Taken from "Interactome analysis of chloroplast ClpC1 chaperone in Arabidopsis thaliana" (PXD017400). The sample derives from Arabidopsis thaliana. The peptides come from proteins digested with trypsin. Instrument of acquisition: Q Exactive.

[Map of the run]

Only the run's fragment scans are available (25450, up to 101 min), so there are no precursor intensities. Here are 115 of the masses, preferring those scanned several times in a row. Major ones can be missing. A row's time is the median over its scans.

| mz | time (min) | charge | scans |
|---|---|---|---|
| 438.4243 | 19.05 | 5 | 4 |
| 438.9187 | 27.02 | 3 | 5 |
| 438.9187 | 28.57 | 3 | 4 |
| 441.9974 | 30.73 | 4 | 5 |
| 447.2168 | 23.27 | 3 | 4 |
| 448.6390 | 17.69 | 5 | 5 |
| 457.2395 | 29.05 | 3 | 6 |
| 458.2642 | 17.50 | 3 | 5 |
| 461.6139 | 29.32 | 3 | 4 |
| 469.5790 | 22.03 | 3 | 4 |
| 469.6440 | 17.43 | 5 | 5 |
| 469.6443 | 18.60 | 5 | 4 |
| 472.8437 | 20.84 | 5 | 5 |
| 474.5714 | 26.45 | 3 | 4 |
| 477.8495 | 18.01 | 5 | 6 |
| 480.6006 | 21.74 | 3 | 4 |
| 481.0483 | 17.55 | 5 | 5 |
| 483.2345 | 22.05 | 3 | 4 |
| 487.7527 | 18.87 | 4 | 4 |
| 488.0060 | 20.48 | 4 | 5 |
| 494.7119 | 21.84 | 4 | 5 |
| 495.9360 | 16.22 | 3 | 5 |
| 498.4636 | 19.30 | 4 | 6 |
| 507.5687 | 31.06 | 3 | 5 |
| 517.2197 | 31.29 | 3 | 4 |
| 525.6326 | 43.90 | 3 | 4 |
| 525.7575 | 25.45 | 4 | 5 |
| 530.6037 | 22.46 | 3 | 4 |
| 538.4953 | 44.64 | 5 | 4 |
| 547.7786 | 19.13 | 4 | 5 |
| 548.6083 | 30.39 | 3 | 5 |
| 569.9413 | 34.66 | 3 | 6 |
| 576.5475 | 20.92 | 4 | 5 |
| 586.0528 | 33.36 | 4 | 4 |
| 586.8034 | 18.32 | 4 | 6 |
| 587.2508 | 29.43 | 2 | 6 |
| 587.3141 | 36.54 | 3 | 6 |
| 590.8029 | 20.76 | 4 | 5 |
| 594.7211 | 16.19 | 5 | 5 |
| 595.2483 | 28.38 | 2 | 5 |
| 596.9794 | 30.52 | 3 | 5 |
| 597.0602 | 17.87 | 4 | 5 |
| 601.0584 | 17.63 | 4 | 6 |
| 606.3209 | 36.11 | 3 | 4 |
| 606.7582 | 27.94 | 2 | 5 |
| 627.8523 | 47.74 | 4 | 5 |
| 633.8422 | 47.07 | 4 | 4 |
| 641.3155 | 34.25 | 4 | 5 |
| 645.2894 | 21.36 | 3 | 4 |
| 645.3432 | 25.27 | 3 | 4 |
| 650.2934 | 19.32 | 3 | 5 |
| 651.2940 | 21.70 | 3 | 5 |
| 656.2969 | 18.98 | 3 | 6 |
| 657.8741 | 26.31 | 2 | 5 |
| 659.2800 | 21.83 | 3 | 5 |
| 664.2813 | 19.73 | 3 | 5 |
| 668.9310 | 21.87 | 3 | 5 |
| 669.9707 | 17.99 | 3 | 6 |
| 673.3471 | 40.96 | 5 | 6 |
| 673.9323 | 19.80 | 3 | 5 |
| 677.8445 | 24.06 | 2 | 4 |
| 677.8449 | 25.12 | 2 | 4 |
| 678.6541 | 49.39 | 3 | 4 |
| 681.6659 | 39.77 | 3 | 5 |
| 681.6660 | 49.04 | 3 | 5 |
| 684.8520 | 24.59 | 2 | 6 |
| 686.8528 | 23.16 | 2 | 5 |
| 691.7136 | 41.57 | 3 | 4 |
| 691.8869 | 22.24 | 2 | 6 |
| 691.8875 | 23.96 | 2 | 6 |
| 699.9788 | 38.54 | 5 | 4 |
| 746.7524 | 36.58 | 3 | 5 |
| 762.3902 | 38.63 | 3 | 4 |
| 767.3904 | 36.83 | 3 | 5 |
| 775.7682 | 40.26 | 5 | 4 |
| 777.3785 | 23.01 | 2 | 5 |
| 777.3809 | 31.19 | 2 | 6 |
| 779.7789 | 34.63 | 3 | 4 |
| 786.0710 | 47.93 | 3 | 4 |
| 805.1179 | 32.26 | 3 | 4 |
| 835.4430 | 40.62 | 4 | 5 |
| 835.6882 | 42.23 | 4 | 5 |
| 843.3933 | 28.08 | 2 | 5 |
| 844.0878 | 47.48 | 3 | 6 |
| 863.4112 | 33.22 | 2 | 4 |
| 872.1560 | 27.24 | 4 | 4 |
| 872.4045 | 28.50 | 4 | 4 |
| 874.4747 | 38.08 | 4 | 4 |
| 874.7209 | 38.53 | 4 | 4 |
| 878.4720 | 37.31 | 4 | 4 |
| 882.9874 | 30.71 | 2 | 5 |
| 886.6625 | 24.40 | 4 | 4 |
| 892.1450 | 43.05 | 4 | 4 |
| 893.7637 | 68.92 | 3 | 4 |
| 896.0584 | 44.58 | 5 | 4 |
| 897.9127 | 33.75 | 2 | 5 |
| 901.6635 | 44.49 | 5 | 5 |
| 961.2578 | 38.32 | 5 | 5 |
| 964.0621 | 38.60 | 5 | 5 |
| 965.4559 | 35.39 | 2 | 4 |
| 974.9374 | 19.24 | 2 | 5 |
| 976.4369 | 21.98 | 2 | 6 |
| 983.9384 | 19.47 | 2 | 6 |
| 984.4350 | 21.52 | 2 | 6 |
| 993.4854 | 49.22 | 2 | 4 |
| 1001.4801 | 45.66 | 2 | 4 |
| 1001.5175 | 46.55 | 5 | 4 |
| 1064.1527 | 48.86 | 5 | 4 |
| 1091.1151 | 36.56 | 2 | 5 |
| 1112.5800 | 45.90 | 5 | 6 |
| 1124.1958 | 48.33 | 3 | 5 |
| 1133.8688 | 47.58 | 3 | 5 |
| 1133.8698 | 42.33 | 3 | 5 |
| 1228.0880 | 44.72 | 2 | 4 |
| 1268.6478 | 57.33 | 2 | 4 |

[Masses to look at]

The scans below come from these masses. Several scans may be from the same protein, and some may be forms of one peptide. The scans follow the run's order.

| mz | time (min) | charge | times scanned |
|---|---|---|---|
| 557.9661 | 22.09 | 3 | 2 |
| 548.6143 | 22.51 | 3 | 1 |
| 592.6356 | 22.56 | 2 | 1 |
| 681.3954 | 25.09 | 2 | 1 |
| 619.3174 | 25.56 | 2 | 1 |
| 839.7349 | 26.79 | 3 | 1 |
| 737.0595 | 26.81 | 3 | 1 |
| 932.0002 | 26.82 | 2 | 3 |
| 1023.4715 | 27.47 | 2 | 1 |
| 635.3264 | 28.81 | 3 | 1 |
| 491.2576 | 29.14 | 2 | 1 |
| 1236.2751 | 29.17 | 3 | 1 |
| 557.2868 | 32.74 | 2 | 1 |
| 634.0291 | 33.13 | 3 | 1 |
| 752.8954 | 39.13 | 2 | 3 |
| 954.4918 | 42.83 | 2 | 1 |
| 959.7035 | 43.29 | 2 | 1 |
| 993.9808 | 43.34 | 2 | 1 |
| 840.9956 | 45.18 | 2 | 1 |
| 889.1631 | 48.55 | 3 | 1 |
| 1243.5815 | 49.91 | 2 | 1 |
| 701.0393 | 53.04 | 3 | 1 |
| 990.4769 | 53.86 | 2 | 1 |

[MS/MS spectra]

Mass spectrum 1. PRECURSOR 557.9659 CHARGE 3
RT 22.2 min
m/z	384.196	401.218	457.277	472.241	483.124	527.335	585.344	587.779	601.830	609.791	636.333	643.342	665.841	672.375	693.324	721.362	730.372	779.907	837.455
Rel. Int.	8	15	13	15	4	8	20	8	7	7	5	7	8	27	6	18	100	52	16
Shortlist:
  LVERPQNYSLAPER (prob. 0.99)
Annotated peaks:
y3-NH3+: 384.196
y3+: 401.218
y5+: 585.344
b11++: 636.333
y11++: 665.841
y6+: 672.375
y12-H2O++: 721.362
y12++: 730.372
y13++: 779.907
b7+: 837.455

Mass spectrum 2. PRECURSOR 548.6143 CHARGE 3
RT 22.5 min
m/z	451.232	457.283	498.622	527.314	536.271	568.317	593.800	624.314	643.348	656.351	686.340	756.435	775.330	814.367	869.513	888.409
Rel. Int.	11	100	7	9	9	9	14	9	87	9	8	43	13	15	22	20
Shortlist:
  M[Oxidation]TESNPVIIGEPGVGK (prob. 0.90)
Annotated peaks:
y5+: 457.283
y6-H2O+: 568.317
y7+: 643.348
y8+: 756.435
b7+: 775.330
y9+: 869.513
b8+: 888.409

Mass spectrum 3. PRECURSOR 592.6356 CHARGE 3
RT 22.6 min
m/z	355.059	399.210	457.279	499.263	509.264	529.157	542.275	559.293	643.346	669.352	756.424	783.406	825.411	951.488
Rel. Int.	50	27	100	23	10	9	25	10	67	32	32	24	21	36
Shortlist:
  KFEHPWPANPDPNVK (prob. 0.90)
Annotated peaks:
y4+: 457.279
b4+: 542.275
y6+: 669.352
y7+: 783.406
b6+: 825.411
y9+: 951.488

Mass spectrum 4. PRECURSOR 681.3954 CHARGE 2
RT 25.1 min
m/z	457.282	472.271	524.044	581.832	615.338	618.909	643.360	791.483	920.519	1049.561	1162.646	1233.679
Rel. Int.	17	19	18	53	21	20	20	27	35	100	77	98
Shortlist:
  KALEEFKELVR (prob. 0.99)
Annotated peaks:
y9++: 581.832
y6+: 791.483
y7+: 920.519
y8+: 1049.561
y9+: 1162.646
y10+: 1233.679

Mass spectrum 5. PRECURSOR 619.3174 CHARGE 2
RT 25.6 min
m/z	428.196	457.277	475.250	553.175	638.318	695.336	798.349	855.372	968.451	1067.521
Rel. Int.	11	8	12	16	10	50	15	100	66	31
Shortlist:
  VAVIC[Carbamidomethyl]GYGDVGK (prob. 0.99)
Annotated peaks:
y5+: 475.250
y6+: 638.318
y7+: 695.336
y8+: 855.372
y9+: 968.451
y10+: 1067.521

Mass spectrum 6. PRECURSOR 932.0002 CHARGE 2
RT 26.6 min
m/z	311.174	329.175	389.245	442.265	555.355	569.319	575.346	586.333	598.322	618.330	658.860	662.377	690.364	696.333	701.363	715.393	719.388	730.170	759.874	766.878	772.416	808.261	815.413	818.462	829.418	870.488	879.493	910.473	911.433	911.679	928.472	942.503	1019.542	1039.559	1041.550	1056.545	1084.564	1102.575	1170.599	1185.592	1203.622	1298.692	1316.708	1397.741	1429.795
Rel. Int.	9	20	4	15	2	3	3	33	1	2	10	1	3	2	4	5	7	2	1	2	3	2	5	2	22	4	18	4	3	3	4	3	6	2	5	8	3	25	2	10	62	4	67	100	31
Shortlist: unknown

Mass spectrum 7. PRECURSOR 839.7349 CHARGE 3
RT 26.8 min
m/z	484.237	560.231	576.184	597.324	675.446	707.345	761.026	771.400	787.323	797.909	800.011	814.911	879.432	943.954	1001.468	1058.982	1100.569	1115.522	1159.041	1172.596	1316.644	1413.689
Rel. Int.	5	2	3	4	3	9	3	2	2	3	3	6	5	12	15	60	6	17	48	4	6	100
Shortlist:
  SLSIDDEESKPGSSSSNSLLYSSK (prob. 0.99)
Annotated peaks:
y4+: 484.237
y5+: 597.324
y14++: 707.345
y15++: 771.400
y16++: 814.911
y17++: 879.432
y18++: 943.954
y19++: 1001.468
y20++: 1058.982
y21++: 1115.522
y22++: 1159.041
y13+: 1316.644
y14+: 1413.689

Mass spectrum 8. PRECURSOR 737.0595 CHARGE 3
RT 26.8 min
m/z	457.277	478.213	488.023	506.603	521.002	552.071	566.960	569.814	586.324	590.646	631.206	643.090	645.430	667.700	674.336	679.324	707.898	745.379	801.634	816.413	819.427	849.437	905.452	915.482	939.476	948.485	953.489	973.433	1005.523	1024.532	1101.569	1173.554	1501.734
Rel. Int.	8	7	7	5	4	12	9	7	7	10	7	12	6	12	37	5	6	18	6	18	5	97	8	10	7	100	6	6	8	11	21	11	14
Shortlist:
  VTIPTPVAEKEEVAAPVSDEK (prob. 0.90)
Annotated peaks:
y4+: 478.213
y6+: 674.336
y7+: 745.379
y8+: 816.413
y16++: 849.437
y9+: 915.482
y18-H2O++: 939.476
y18++: 948.485
y11+: 1173.554
y14+: 1501.734

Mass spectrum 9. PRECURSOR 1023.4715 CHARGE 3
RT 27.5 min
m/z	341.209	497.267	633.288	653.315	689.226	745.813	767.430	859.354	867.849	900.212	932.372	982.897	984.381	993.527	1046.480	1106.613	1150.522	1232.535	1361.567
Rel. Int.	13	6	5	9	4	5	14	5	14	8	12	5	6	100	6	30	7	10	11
Shortlist:
  TEQEEEKTAGEEEEDEVIPEPTVEPPK (prob. 0.90)
Annotated peaks:
y9++: 497.267
internal-PEPTVE: 653.315
b13++: 745.813
y7+: 767.430
b15++: 867.849
b16++: 932.372
y9+: 993.527
b9+: 1046.480
y10+: 1106.613
b11+: 1232.535
b12+: 1361.567

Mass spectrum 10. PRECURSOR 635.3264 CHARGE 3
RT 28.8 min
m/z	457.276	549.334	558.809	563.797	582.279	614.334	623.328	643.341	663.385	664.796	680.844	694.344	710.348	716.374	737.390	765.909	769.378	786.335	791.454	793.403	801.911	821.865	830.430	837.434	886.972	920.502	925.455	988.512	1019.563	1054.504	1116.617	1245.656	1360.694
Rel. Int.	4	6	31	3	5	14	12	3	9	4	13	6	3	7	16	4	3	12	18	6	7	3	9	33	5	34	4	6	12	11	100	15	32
Shortlist:
  MVAELDEPVEQNFVRK (prob. 0.99)
Annotated peaks:
y9++: 558.809
y10-H2O++: 614.334
y10++: 623.328
y5+: 663.385
y11++: 680.844
y12++: 737.390
y6+: 791.454
y13-NH3++: 793.403
y13++: 801.911
y14++: 837.434
y15++: 886.972
y7+: 920.502
y8+: 1019.563
y9+: 1116.617
y10+: 1245.656
y11+: 1360.694

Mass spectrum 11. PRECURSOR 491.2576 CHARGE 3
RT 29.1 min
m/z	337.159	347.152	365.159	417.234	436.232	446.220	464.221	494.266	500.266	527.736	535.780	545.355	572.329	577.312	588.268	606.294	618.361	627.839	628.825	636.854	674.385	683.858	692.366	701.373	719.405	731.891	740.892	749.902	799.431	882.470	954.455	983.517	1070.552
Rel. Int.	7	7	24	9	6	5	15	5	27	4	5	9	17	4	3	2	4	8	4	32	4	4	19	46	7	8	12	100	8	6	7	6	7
Shortlist:
  TLWSTYTSIKDR isolated at M+1 (prob. 0.90)
Annotated peaks:
y9++: 535.780
y5+: 618.361
y10++: 628.825
y6+: 719.405
y7+: 882.470
y8+: 983.517
y9+: 1070.552

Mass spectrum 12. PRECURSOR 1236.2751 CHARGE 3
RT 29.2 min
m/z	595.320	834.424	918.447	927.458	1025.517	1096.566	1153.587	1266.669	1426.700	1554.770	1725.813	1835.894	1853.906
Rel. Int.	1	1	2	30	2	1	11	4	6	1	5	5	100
Shortlist:
  NGSHM[Oxidation]SSTEEKWMIGIMASATVVKFLLMLYC[Carbamidomethyl]R (prob. 0.15)
  ASFMFM[Oxidation]GQPSVVSQLVGASPGYVGYGDGGKLTEVVR (prob. 0.05)
  ASFM[Oxidation]FMGQPSVVSQLVGASPGYVGYGDGGKLTEVVR (prob. 0.05)
Annotated peaks, assuming the first:
b26++: 1426.700
precursor++: 1853.906

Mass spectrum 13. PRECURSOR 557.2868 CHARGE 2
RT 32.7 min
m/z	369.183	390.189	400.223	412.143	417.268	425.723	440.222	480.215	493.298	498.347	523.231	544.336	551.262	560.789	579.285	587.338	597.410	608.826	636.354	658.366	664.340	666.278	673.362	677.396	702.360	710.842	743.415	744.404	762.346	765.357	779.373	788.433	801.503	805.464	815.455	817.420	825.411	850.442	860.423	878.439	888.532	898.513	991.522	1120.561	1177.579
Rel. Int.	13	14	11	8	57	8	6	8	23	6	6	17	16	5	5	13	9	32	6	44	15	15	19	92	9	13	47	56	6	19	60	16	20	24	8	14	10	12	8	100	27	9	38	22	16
Shortlist: no confident match

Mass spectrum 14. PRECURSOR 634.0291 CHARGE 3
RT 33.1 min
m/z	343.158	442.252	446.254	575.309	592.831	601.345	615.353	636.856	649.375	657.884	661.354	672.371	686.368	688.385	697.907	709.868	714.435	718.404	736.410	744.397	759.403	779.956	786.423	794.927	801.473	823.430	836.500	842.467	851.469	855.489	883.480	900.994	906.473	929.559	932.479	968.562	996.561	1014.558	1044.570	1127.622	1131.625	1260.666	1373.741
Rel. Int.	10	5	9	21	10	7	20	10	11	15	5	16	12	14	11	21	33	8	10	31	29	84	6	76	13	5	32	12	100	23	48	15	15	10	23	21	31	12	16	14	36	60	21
Shortlist:
  VVITNLESDKLIELDAK (prob. 0.99)
Annotated peaks:
y4+: 446.254
y5+: 575.309
y6+: 688.385
y13++: 744.397
y14-NH3++: 786.423
y14++: 794.927
y7+: 801.473
y15-H2O++: 842.467
y15++: 851.469
y16++: 900.994
y8+: 929.559
y10+: 1131.625
y11+: 1260.666
y12+: 1373.741

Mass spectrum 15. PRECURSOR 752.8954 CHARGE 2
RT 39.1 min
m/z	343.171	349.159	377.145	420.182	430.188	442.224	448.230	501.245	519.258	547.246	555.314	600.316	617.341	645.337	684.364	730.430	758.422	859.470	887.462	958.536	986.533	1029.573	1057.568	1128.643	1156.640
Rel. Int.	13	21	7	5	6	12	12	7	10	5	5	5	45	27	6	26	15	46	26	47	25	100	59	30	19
Shortlist:
  ATDVMIAGKVAVIC[Carbamidomethyl]G (prob. 0.35)
Annotated peaks:
y3+: 349.159
y5+: 519.258
a9+: 859.470
b9+: 887.462
a10+: 958.536
b10+: 986.533
a11+: 1029.573
b11+: 1057.568
a12+: 1128.643
b12+: 1156.640

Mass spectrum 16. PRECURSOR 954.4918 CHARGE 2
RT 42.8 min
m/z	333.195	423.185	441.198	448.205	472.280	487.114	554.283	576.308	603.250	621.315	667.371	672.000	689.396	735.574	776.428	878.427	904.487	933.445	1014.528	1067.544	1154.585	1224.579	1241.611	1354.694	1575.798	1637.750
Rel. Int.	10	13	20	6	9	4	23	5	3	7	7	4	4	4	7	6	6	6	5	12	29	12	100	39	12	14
Shortlist:
  [Gln->pyro-Glu]-QLSELISSYQSLKDTGR (prob. 0.99)
Annotated peaks:
b4-H2O+: 423.185
b4+: 441.198
b5+: 554.283
y5+: 576.308
y11++: 621.315
b6+: 667.371
y6+: 689.396
y7+: 776.428
y8+: 904.487
y9+: 1067.544
y10+: 1154.585
y11-NH3+: 1224.579
y11+: 1241.611
y12+: 1354.694
b14+: 1575.798

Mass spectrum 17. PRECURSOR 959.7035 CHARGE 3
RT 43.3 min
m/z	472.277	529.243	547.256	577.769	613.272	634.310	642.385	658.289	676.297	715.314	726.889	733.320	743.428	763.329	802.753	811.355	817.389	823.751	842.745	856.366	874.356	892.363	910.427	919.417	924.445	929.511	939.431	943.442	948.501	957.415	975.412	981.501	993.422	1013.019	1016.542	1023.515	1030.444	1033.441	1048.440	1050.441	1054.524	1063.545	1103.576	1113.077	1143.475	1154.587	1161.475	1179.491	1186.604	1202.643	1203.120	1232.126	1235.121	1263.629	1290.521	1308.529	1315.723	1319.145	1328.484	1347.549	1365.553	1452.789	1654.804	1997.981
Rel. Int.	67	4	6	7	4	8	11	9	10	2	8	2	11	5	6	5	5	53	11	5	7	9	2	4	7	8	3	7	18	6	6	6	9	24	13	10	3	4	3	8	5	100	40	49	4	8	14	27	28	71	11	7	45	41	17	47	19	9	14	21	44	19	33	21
Shortlist: no reliable match
Several fragments fit a peptide of similar m/z: EMSKAESETGEEGPM[Oxidation]VTESDIQHIVSSWTGIPVEK [z=4] - y4+ 472.277, b5+ 547.256, y6+ 642.385, b6+ 676.297, y7+ 743.428, b7+ 763.329, y8+ 929.511, b9+ 993.422, y9+ 1016.542, b10+ 1050.441, y10+ 1103.576, b11+ 1179.491, y11+ 1202.643, b12+ 1308.529, y12+ 1315.723, b13+ 1365.553, y13+ 1452.789

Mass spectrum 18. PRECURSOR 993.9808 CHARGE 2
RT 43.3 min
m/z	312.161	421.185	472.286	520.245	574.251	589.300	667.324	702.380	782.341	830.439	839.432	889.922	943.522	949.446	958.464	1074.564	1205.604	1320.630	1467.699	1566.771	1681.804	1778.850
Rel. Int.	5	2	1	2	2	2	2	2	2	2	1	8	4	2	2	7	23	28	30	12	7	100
Shortlist:
  AHPDVFNMMLQILEDGR isolated at M+1 (prob. 0.90)
Annotated peaks:
b4+: 421.185
y5+: 589.300
b6+: 667.324
y6+: 702.380
y7+: 830.439
y8+: 943.522
y16-NH3++: 949.446
y9+: 1074.564
y10+: 1205.604

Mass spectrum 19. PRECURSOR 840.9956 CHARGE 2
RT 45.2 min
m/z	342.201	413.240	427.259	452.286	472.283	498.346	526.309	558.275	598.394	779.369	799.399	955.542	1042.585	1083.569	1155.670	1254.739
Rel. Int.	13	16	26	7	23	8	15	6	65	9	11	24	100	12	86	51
Shortlist:
  LALEVLSEDLPGILAK (prob. 0.90)
Annotated peaks:
internal-ALEV: 413.240
b4+: 427.259
internal-PGILA: 452.286
y6+: 598.394
y10+: 1042.585
y11+: 1155.670
y12+: 1254.739

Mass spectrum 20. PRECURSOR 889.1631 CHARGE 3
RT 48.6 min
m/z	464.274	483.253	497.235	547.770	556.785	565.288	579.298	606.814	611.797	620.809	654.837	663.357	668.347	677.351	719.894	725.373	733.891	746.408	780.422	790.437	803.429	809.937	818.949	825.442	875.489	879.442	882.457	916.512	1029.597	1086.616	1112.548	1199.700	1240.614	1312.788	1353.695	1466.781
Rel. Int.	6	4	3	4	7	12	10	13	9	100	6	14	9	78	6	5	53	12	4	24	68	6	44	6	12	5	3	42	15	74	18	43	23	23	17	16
Shortlist:
  RLGHNFVGTEQILLGLIGEGTGIAAK isolated at M+1 (prob. 0.90)
Annotated peaks:
b4+: 464.274
b9-NH3++: 483.253
b10-NH3++: 547.770
b12-NH3++: 668.347
y8+: 746.408
y9+: 803.429
b15-NH3++: 809.937
y10+: 916.512
y11+: 1029.597
y12+: 1086.616
y13+: 1199.700
y14+: 1312.788

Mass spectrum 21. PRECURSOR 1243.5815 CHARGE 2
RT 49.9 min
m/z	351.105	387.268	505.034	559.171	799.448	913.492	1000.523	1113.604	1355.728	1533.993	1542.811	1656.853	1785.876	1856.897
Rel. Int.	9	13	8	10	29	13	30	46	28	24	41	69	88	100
Shortlist:
  DGQEEAAEDWLELSNPWEIVR (prob. 0.90)
Annotated peaks:
y3+: 387.268
y6+: 799.448
y7+: 913.492
y8+: 1000.523
y9+: 1113.604
y11+: 1355.728
y13+: 1656.853
y14+: 1785.876
y15+: 1856.897

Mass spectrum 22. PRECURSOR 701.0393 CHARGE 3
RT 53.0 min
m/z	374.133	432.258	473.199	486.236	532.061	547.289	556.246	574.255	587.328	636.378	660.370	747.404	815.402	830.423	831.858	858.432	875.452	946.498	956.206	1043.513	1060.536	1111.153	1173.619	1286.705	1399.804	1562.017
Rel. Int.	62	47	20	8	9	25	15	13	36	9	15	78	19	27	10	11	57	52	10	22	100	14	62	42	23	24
Shortlist:
  [Acetyl]-AMEVTQLLINAQSIDGTVR (prob. 0.99)
Annotated peaks:
b3+: 374.133
y4+: 432.258
b4+: 473.199
y5+: 547.289
b5-H2O+: 556.246
b5+: 574.255
y6+: 660.370
y7+: 747.404
b7+: 815.402
y8-NH3+: 858.432
y8+: 875.452
y9+: 946.498
y10-NH3+: 1043.513
y10+: 1060.536
y11+: 1173.619
y12+: 1286.705
y13+: 1399.804

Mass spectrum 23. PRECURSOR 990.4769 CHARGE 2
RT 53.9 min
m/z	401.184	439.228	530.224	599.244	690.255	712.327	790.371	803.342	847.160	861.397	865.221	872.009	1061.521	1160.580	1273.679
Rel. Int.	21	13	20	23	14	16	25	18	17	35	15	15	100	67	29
Shortlist:
  QAAFEC[Carbamidomethyl]LVSIASTYYEK (prob. 0.90)
Annotated peaks:
b4-NH3+: 401.184
y3+: 439.228
b5-NH3+: 530.224
b6-NH3+: 690.255
y6+: 790.371
b7-NH3+: 803.342
y7+: 861.397
y9+: 1061.521
y10+: 1160.580
y11+: 1273.679

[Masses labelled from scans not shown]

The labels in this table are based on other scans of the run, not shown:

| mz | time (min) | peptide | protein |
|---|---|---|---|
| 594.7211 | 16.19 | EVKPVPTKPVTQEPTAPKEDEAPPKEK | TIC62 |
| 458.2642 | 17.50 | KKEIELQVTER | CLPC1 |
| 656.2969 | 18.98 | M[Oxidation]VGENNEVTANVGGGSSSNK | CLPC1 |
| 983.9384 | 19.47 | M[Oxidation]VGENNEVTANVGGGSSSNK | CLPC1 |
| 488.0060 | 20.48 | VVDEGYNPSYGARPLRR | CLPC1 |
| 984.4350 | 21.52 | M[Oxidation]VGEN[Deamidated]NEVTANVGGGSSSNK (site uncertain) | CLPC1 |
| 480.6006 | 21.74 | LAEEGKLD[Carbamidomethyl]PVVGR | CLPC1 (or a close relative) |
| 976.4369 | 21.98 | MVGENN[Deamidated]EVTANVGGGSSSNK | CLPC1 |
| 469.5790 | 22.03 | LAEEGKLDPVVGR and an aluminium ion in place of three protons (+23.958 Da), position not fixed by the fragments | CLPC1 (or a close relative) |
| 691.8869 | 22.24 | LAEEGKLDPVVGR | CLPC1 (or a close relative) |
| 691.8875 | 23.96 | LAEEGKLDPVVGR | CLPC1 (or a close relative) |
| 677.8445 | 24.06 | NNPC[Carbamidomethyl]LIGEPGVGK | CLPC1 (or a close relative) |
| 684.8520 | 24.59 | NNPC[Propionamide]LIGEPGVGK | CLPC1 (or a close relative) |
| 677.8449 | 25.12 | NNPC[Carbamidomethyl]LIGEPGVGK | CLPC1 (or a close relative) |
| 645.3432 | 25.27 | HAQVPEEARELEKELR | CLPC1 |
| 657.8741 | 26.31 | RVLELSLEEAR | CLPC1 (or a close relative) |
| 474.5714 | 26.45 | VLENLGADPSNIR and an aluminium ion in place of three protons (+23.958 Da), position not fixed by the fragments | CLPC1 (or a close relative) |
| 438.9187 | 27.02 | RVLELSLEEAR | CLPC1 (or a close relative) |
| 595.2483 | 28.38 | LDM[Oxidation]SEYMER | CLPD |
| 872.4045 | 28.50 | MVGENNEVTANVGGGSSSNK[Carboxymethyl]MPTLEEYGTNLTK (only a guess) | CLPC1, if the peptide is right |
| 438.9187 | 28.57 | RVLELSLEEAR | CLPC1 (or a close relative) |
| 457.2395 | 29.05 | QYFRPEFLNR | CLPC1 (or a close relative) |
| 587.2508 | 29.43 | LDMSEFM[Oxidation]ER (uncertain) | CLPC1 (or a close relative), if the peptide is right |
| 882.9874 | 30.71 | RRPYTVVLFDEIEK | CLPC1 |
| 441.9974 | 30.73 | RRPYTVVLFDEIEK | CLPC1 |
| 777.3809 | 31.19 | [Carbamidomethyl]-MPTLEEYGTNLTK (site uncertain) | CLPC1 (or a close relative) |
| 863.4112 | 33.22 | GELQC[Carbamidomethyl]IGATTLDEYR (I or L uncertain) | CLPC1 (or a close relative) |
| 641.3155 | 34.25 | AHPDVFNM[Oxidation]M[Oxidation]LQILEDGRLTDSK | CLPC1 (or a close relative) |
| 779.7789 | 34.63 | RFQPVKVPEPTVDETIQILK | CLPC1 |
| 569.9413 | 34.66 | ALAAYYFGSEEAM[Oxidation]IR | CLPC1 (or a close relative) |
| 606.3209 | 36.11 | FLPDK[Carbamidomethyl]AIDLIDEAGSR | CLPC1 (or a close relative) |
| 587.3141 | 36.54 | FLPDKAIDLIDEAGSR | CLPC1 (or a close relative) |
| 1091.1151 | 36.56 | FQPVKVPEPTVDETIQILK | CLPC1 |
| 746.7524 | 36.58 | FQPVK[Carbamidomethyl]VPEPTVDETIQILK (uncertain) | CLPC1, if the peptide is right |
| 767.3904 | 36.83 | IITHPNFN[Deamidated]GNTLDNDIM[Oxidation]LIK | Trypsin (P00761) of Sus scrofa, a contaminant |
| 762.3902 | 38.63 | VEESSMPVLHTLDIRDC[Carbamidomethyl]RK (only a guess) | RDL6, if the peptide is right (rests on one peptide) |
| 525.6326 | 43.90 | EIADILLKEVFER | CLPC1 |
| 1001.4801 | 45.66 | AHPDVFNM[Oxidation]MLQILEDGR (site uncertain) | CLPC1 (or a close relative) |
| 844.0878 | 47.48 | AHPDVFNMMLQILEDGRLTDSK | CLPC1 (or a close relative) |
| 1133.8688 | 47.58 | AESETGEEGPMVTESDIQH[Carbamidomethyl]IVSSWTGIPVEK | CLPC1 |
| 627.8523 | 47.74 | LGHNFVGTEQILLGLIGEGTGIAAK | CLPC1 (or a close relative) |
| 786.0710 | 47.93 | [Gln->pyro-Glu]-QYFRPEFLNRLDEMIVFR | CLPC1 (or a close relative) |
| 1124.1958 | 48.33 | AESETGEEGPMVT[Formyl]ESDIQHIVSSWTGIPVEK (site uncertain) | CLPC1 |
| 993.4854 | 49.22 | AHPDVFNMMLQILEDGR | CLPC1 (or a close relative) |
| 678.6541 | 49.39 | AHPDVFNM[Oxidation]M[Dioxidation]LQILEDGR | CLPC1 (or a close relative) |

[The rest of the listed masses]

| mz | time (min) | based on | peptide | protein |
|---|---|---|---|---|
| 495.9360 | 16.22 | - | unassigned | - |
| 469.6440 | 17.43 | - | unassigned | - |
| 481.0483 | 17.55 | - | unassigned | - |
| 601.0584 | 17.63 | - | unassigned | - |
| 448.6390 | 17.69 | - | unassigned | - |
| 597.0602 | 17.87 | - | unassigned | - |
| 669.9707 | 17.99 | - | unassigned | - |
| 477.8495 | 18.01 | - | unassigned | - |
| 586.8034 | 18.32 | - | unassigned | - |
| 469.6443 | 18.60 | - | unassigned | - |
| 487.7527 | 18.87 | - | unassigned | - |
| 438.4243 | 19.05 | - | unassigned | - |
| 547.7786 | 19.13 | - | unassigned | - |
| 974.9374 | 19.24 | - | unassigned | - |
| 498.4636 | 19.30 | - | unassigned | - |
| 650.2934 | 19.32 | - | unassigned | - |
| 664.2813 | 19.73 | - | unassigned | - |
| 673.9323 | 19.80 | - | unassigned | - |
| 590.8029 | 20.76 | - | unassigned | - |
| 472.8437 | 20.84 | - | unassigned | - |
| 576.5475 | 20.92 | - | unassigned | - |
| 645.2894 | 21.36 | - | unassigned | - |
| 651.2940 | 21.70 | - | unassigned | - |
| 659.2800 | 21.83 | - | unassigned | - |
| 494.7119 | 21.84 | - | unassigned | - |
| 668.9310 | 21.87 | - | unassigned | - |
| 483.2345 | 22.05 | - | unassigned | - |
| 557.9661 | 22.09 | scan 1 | LVERPQNYSLAPER | At4g31490 (or a close relative) |
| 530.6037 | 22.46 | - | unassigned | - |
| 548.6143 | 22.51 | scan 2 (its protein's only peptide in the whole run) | M[Oxidation]TESNPVIIGEPGVGK | HSP100/ClpB, putative (Q9SK30) (rests on one peptide) |
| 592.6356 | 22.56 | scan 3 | KFEHPWPANPDPNVK | CAC3 |
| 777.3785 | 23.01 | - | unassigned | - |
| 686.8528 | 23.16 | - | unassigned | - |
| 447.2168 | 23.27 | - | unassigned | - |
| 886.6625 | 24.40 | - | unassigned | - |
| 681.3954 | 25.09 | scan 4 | KALEEFKELVR | PATL1 |
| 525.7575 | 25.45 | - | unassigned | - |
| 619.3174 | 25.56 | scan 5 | VAVIC[Carbamidomethyl]GYGDVGK | SAHH1 (or a close relative) |
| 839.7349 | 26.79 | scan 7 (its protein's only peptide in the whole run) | SLSIDDEESKPGSSSSNSLLYSSK | GWD3 (rests on one peptide) |
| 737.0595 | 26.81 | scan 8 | VTIPTPVAEKEEVAAPVSDEK | PATL1 |
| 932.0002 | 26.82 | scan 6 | unassigned | - |
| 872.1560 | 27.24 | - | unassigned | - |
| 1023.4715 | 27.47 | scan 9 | TEQEEEKTAGEEEEDEVIPEPTVEPPK | PHS1 |
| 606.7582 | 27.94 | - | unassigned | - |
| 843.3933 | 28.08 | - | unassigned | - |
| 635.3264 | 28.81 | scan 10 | MVAELDEPVEQNFVRK | CHLH |
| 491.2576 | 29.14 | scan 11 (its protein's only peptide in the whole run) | TLWSTYTSIKDR isolated at M+1 | EDD1 (rests on one peptide) |
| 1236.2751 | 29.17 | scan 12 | NGSHM[Oxidation]SSTEEKWMIGIMASATVVKFLLMLYC[Carbamidomethyl]R (only a guess) | - |
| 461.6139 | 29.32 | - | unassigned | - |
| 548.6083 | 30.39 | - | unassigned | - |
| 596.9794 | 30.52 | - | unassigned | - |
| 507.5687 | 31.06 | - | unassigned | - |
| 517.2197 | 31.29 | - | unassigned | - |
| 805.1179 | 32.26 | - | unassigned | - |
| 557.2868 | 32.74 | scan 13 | unassigned | - |
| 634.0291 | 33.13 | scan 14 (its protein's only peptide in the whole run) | VVITNLESDKLIELDAK | OVA9 (rests on one peptide) |
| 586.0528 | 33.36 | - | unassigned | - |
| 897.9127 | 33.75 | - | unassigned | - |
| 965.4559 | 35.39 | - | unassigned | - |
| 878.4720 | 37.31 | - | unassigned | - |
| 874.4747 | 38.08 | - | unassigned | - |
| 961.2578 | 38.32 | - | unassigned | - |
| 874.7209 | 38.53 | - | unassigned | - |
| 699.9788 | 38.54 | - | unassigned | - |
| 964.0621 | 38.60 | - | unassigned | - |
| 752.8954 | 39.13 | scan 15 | ATDVMIAGKVAVIC[Carbamidomethyl]G (only a guess) | SAHH1 (or a close relative), if the peptide is right |
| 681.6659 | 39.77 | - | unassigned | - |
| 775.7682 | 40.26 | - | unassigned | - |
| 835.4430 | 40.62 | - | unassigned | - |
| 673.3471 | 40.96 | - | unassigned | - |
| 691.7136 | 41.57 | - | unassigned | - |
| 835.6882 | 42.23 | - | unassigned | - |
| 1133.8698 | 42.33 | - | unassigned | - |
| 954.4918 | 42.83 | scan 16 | [Gln->pyro-Glu]-QLSELISSYQSLKDTGR | CHLH |
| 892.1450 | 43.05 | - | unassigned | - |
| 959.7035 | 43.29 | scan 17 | unassigned | - |
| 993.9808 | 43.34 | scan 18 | AHPDVFNMMLQILEDGR isolated at M+1 | CLPC1 (or a close relative) |
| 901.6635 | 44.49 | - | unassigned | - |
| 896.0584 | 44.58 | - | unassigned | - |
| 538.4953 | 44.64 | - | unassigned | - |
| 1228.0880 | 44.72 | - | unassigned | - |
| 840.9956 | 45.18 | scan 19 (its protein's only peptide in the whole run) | LALEVLSEDLPGILAK | EDD1 (rests on one peptide) |
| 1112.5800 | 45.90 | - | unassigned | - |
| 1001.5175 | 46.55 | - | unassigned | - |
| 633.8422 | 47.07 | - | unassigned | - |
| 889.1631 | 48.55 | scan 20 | RLGHNFVGTEQILLGLIGEGTGIAAK isolated at M+1 | CLPC1 (or a close relative) |
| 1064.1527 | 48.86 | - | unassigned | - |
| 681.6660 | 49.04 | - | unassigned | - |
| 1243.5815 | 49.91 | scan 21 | DGQEEAAEDWLELSNPWEIVR | PHS1 |
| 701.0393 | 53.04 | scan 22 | [Acetyl]-AMEVTQLLINAQSIDGTVR | KPNB1 |
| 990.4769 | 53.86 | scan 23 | QAAFEC[Carbamidomethyl]LVSIASTYYEK | KPNB1 |
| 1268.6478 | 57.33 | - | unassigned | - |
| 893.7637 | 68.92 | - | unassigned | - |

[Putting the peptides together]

- Scans 4 and 8: 2 peptides of Patellin-1 (PATL1, Q56WK6). These scans cover residues 28-48 and 95-105 of its 573 residues.
- Scans 9 and 21: 2 peptides of Alpha-glucan phosphorylase 1 (PHS1, Q9LIB2). These scans cover residues 242-262 and 534-560 of its 962 residues.
- Scans 10 and 16: 2 peptides of Magnesium-chelatase subunit ChlH, chloroplastic (CHLH, Q9FNB0). These scans cover residues 738-754 and 1107-1122 of its 1381 residues.
- Scans 11 and 19: 2 peptides of Glycine--tRNA ligase, chloroplastic/mitochondrial 2 (EDD1, Q8L785). These scans cover residues 506-521 and 992-1003 of its 1067 residues.
- Scans 18 and 20: 2 peptides of Chaperone protein ClpC1, chloroplastic (CLPC1, Q9FI56). These scans cover residues 115-140 and 722-738 of its 929 residues. Each could also come from a close relative.
- Scans 22 and 23: 2 peptides of Importin subunit beta-1 (KPNB1, Q9FJD4). These scans cover residues 2-20 and 237-253 of its 870 residues.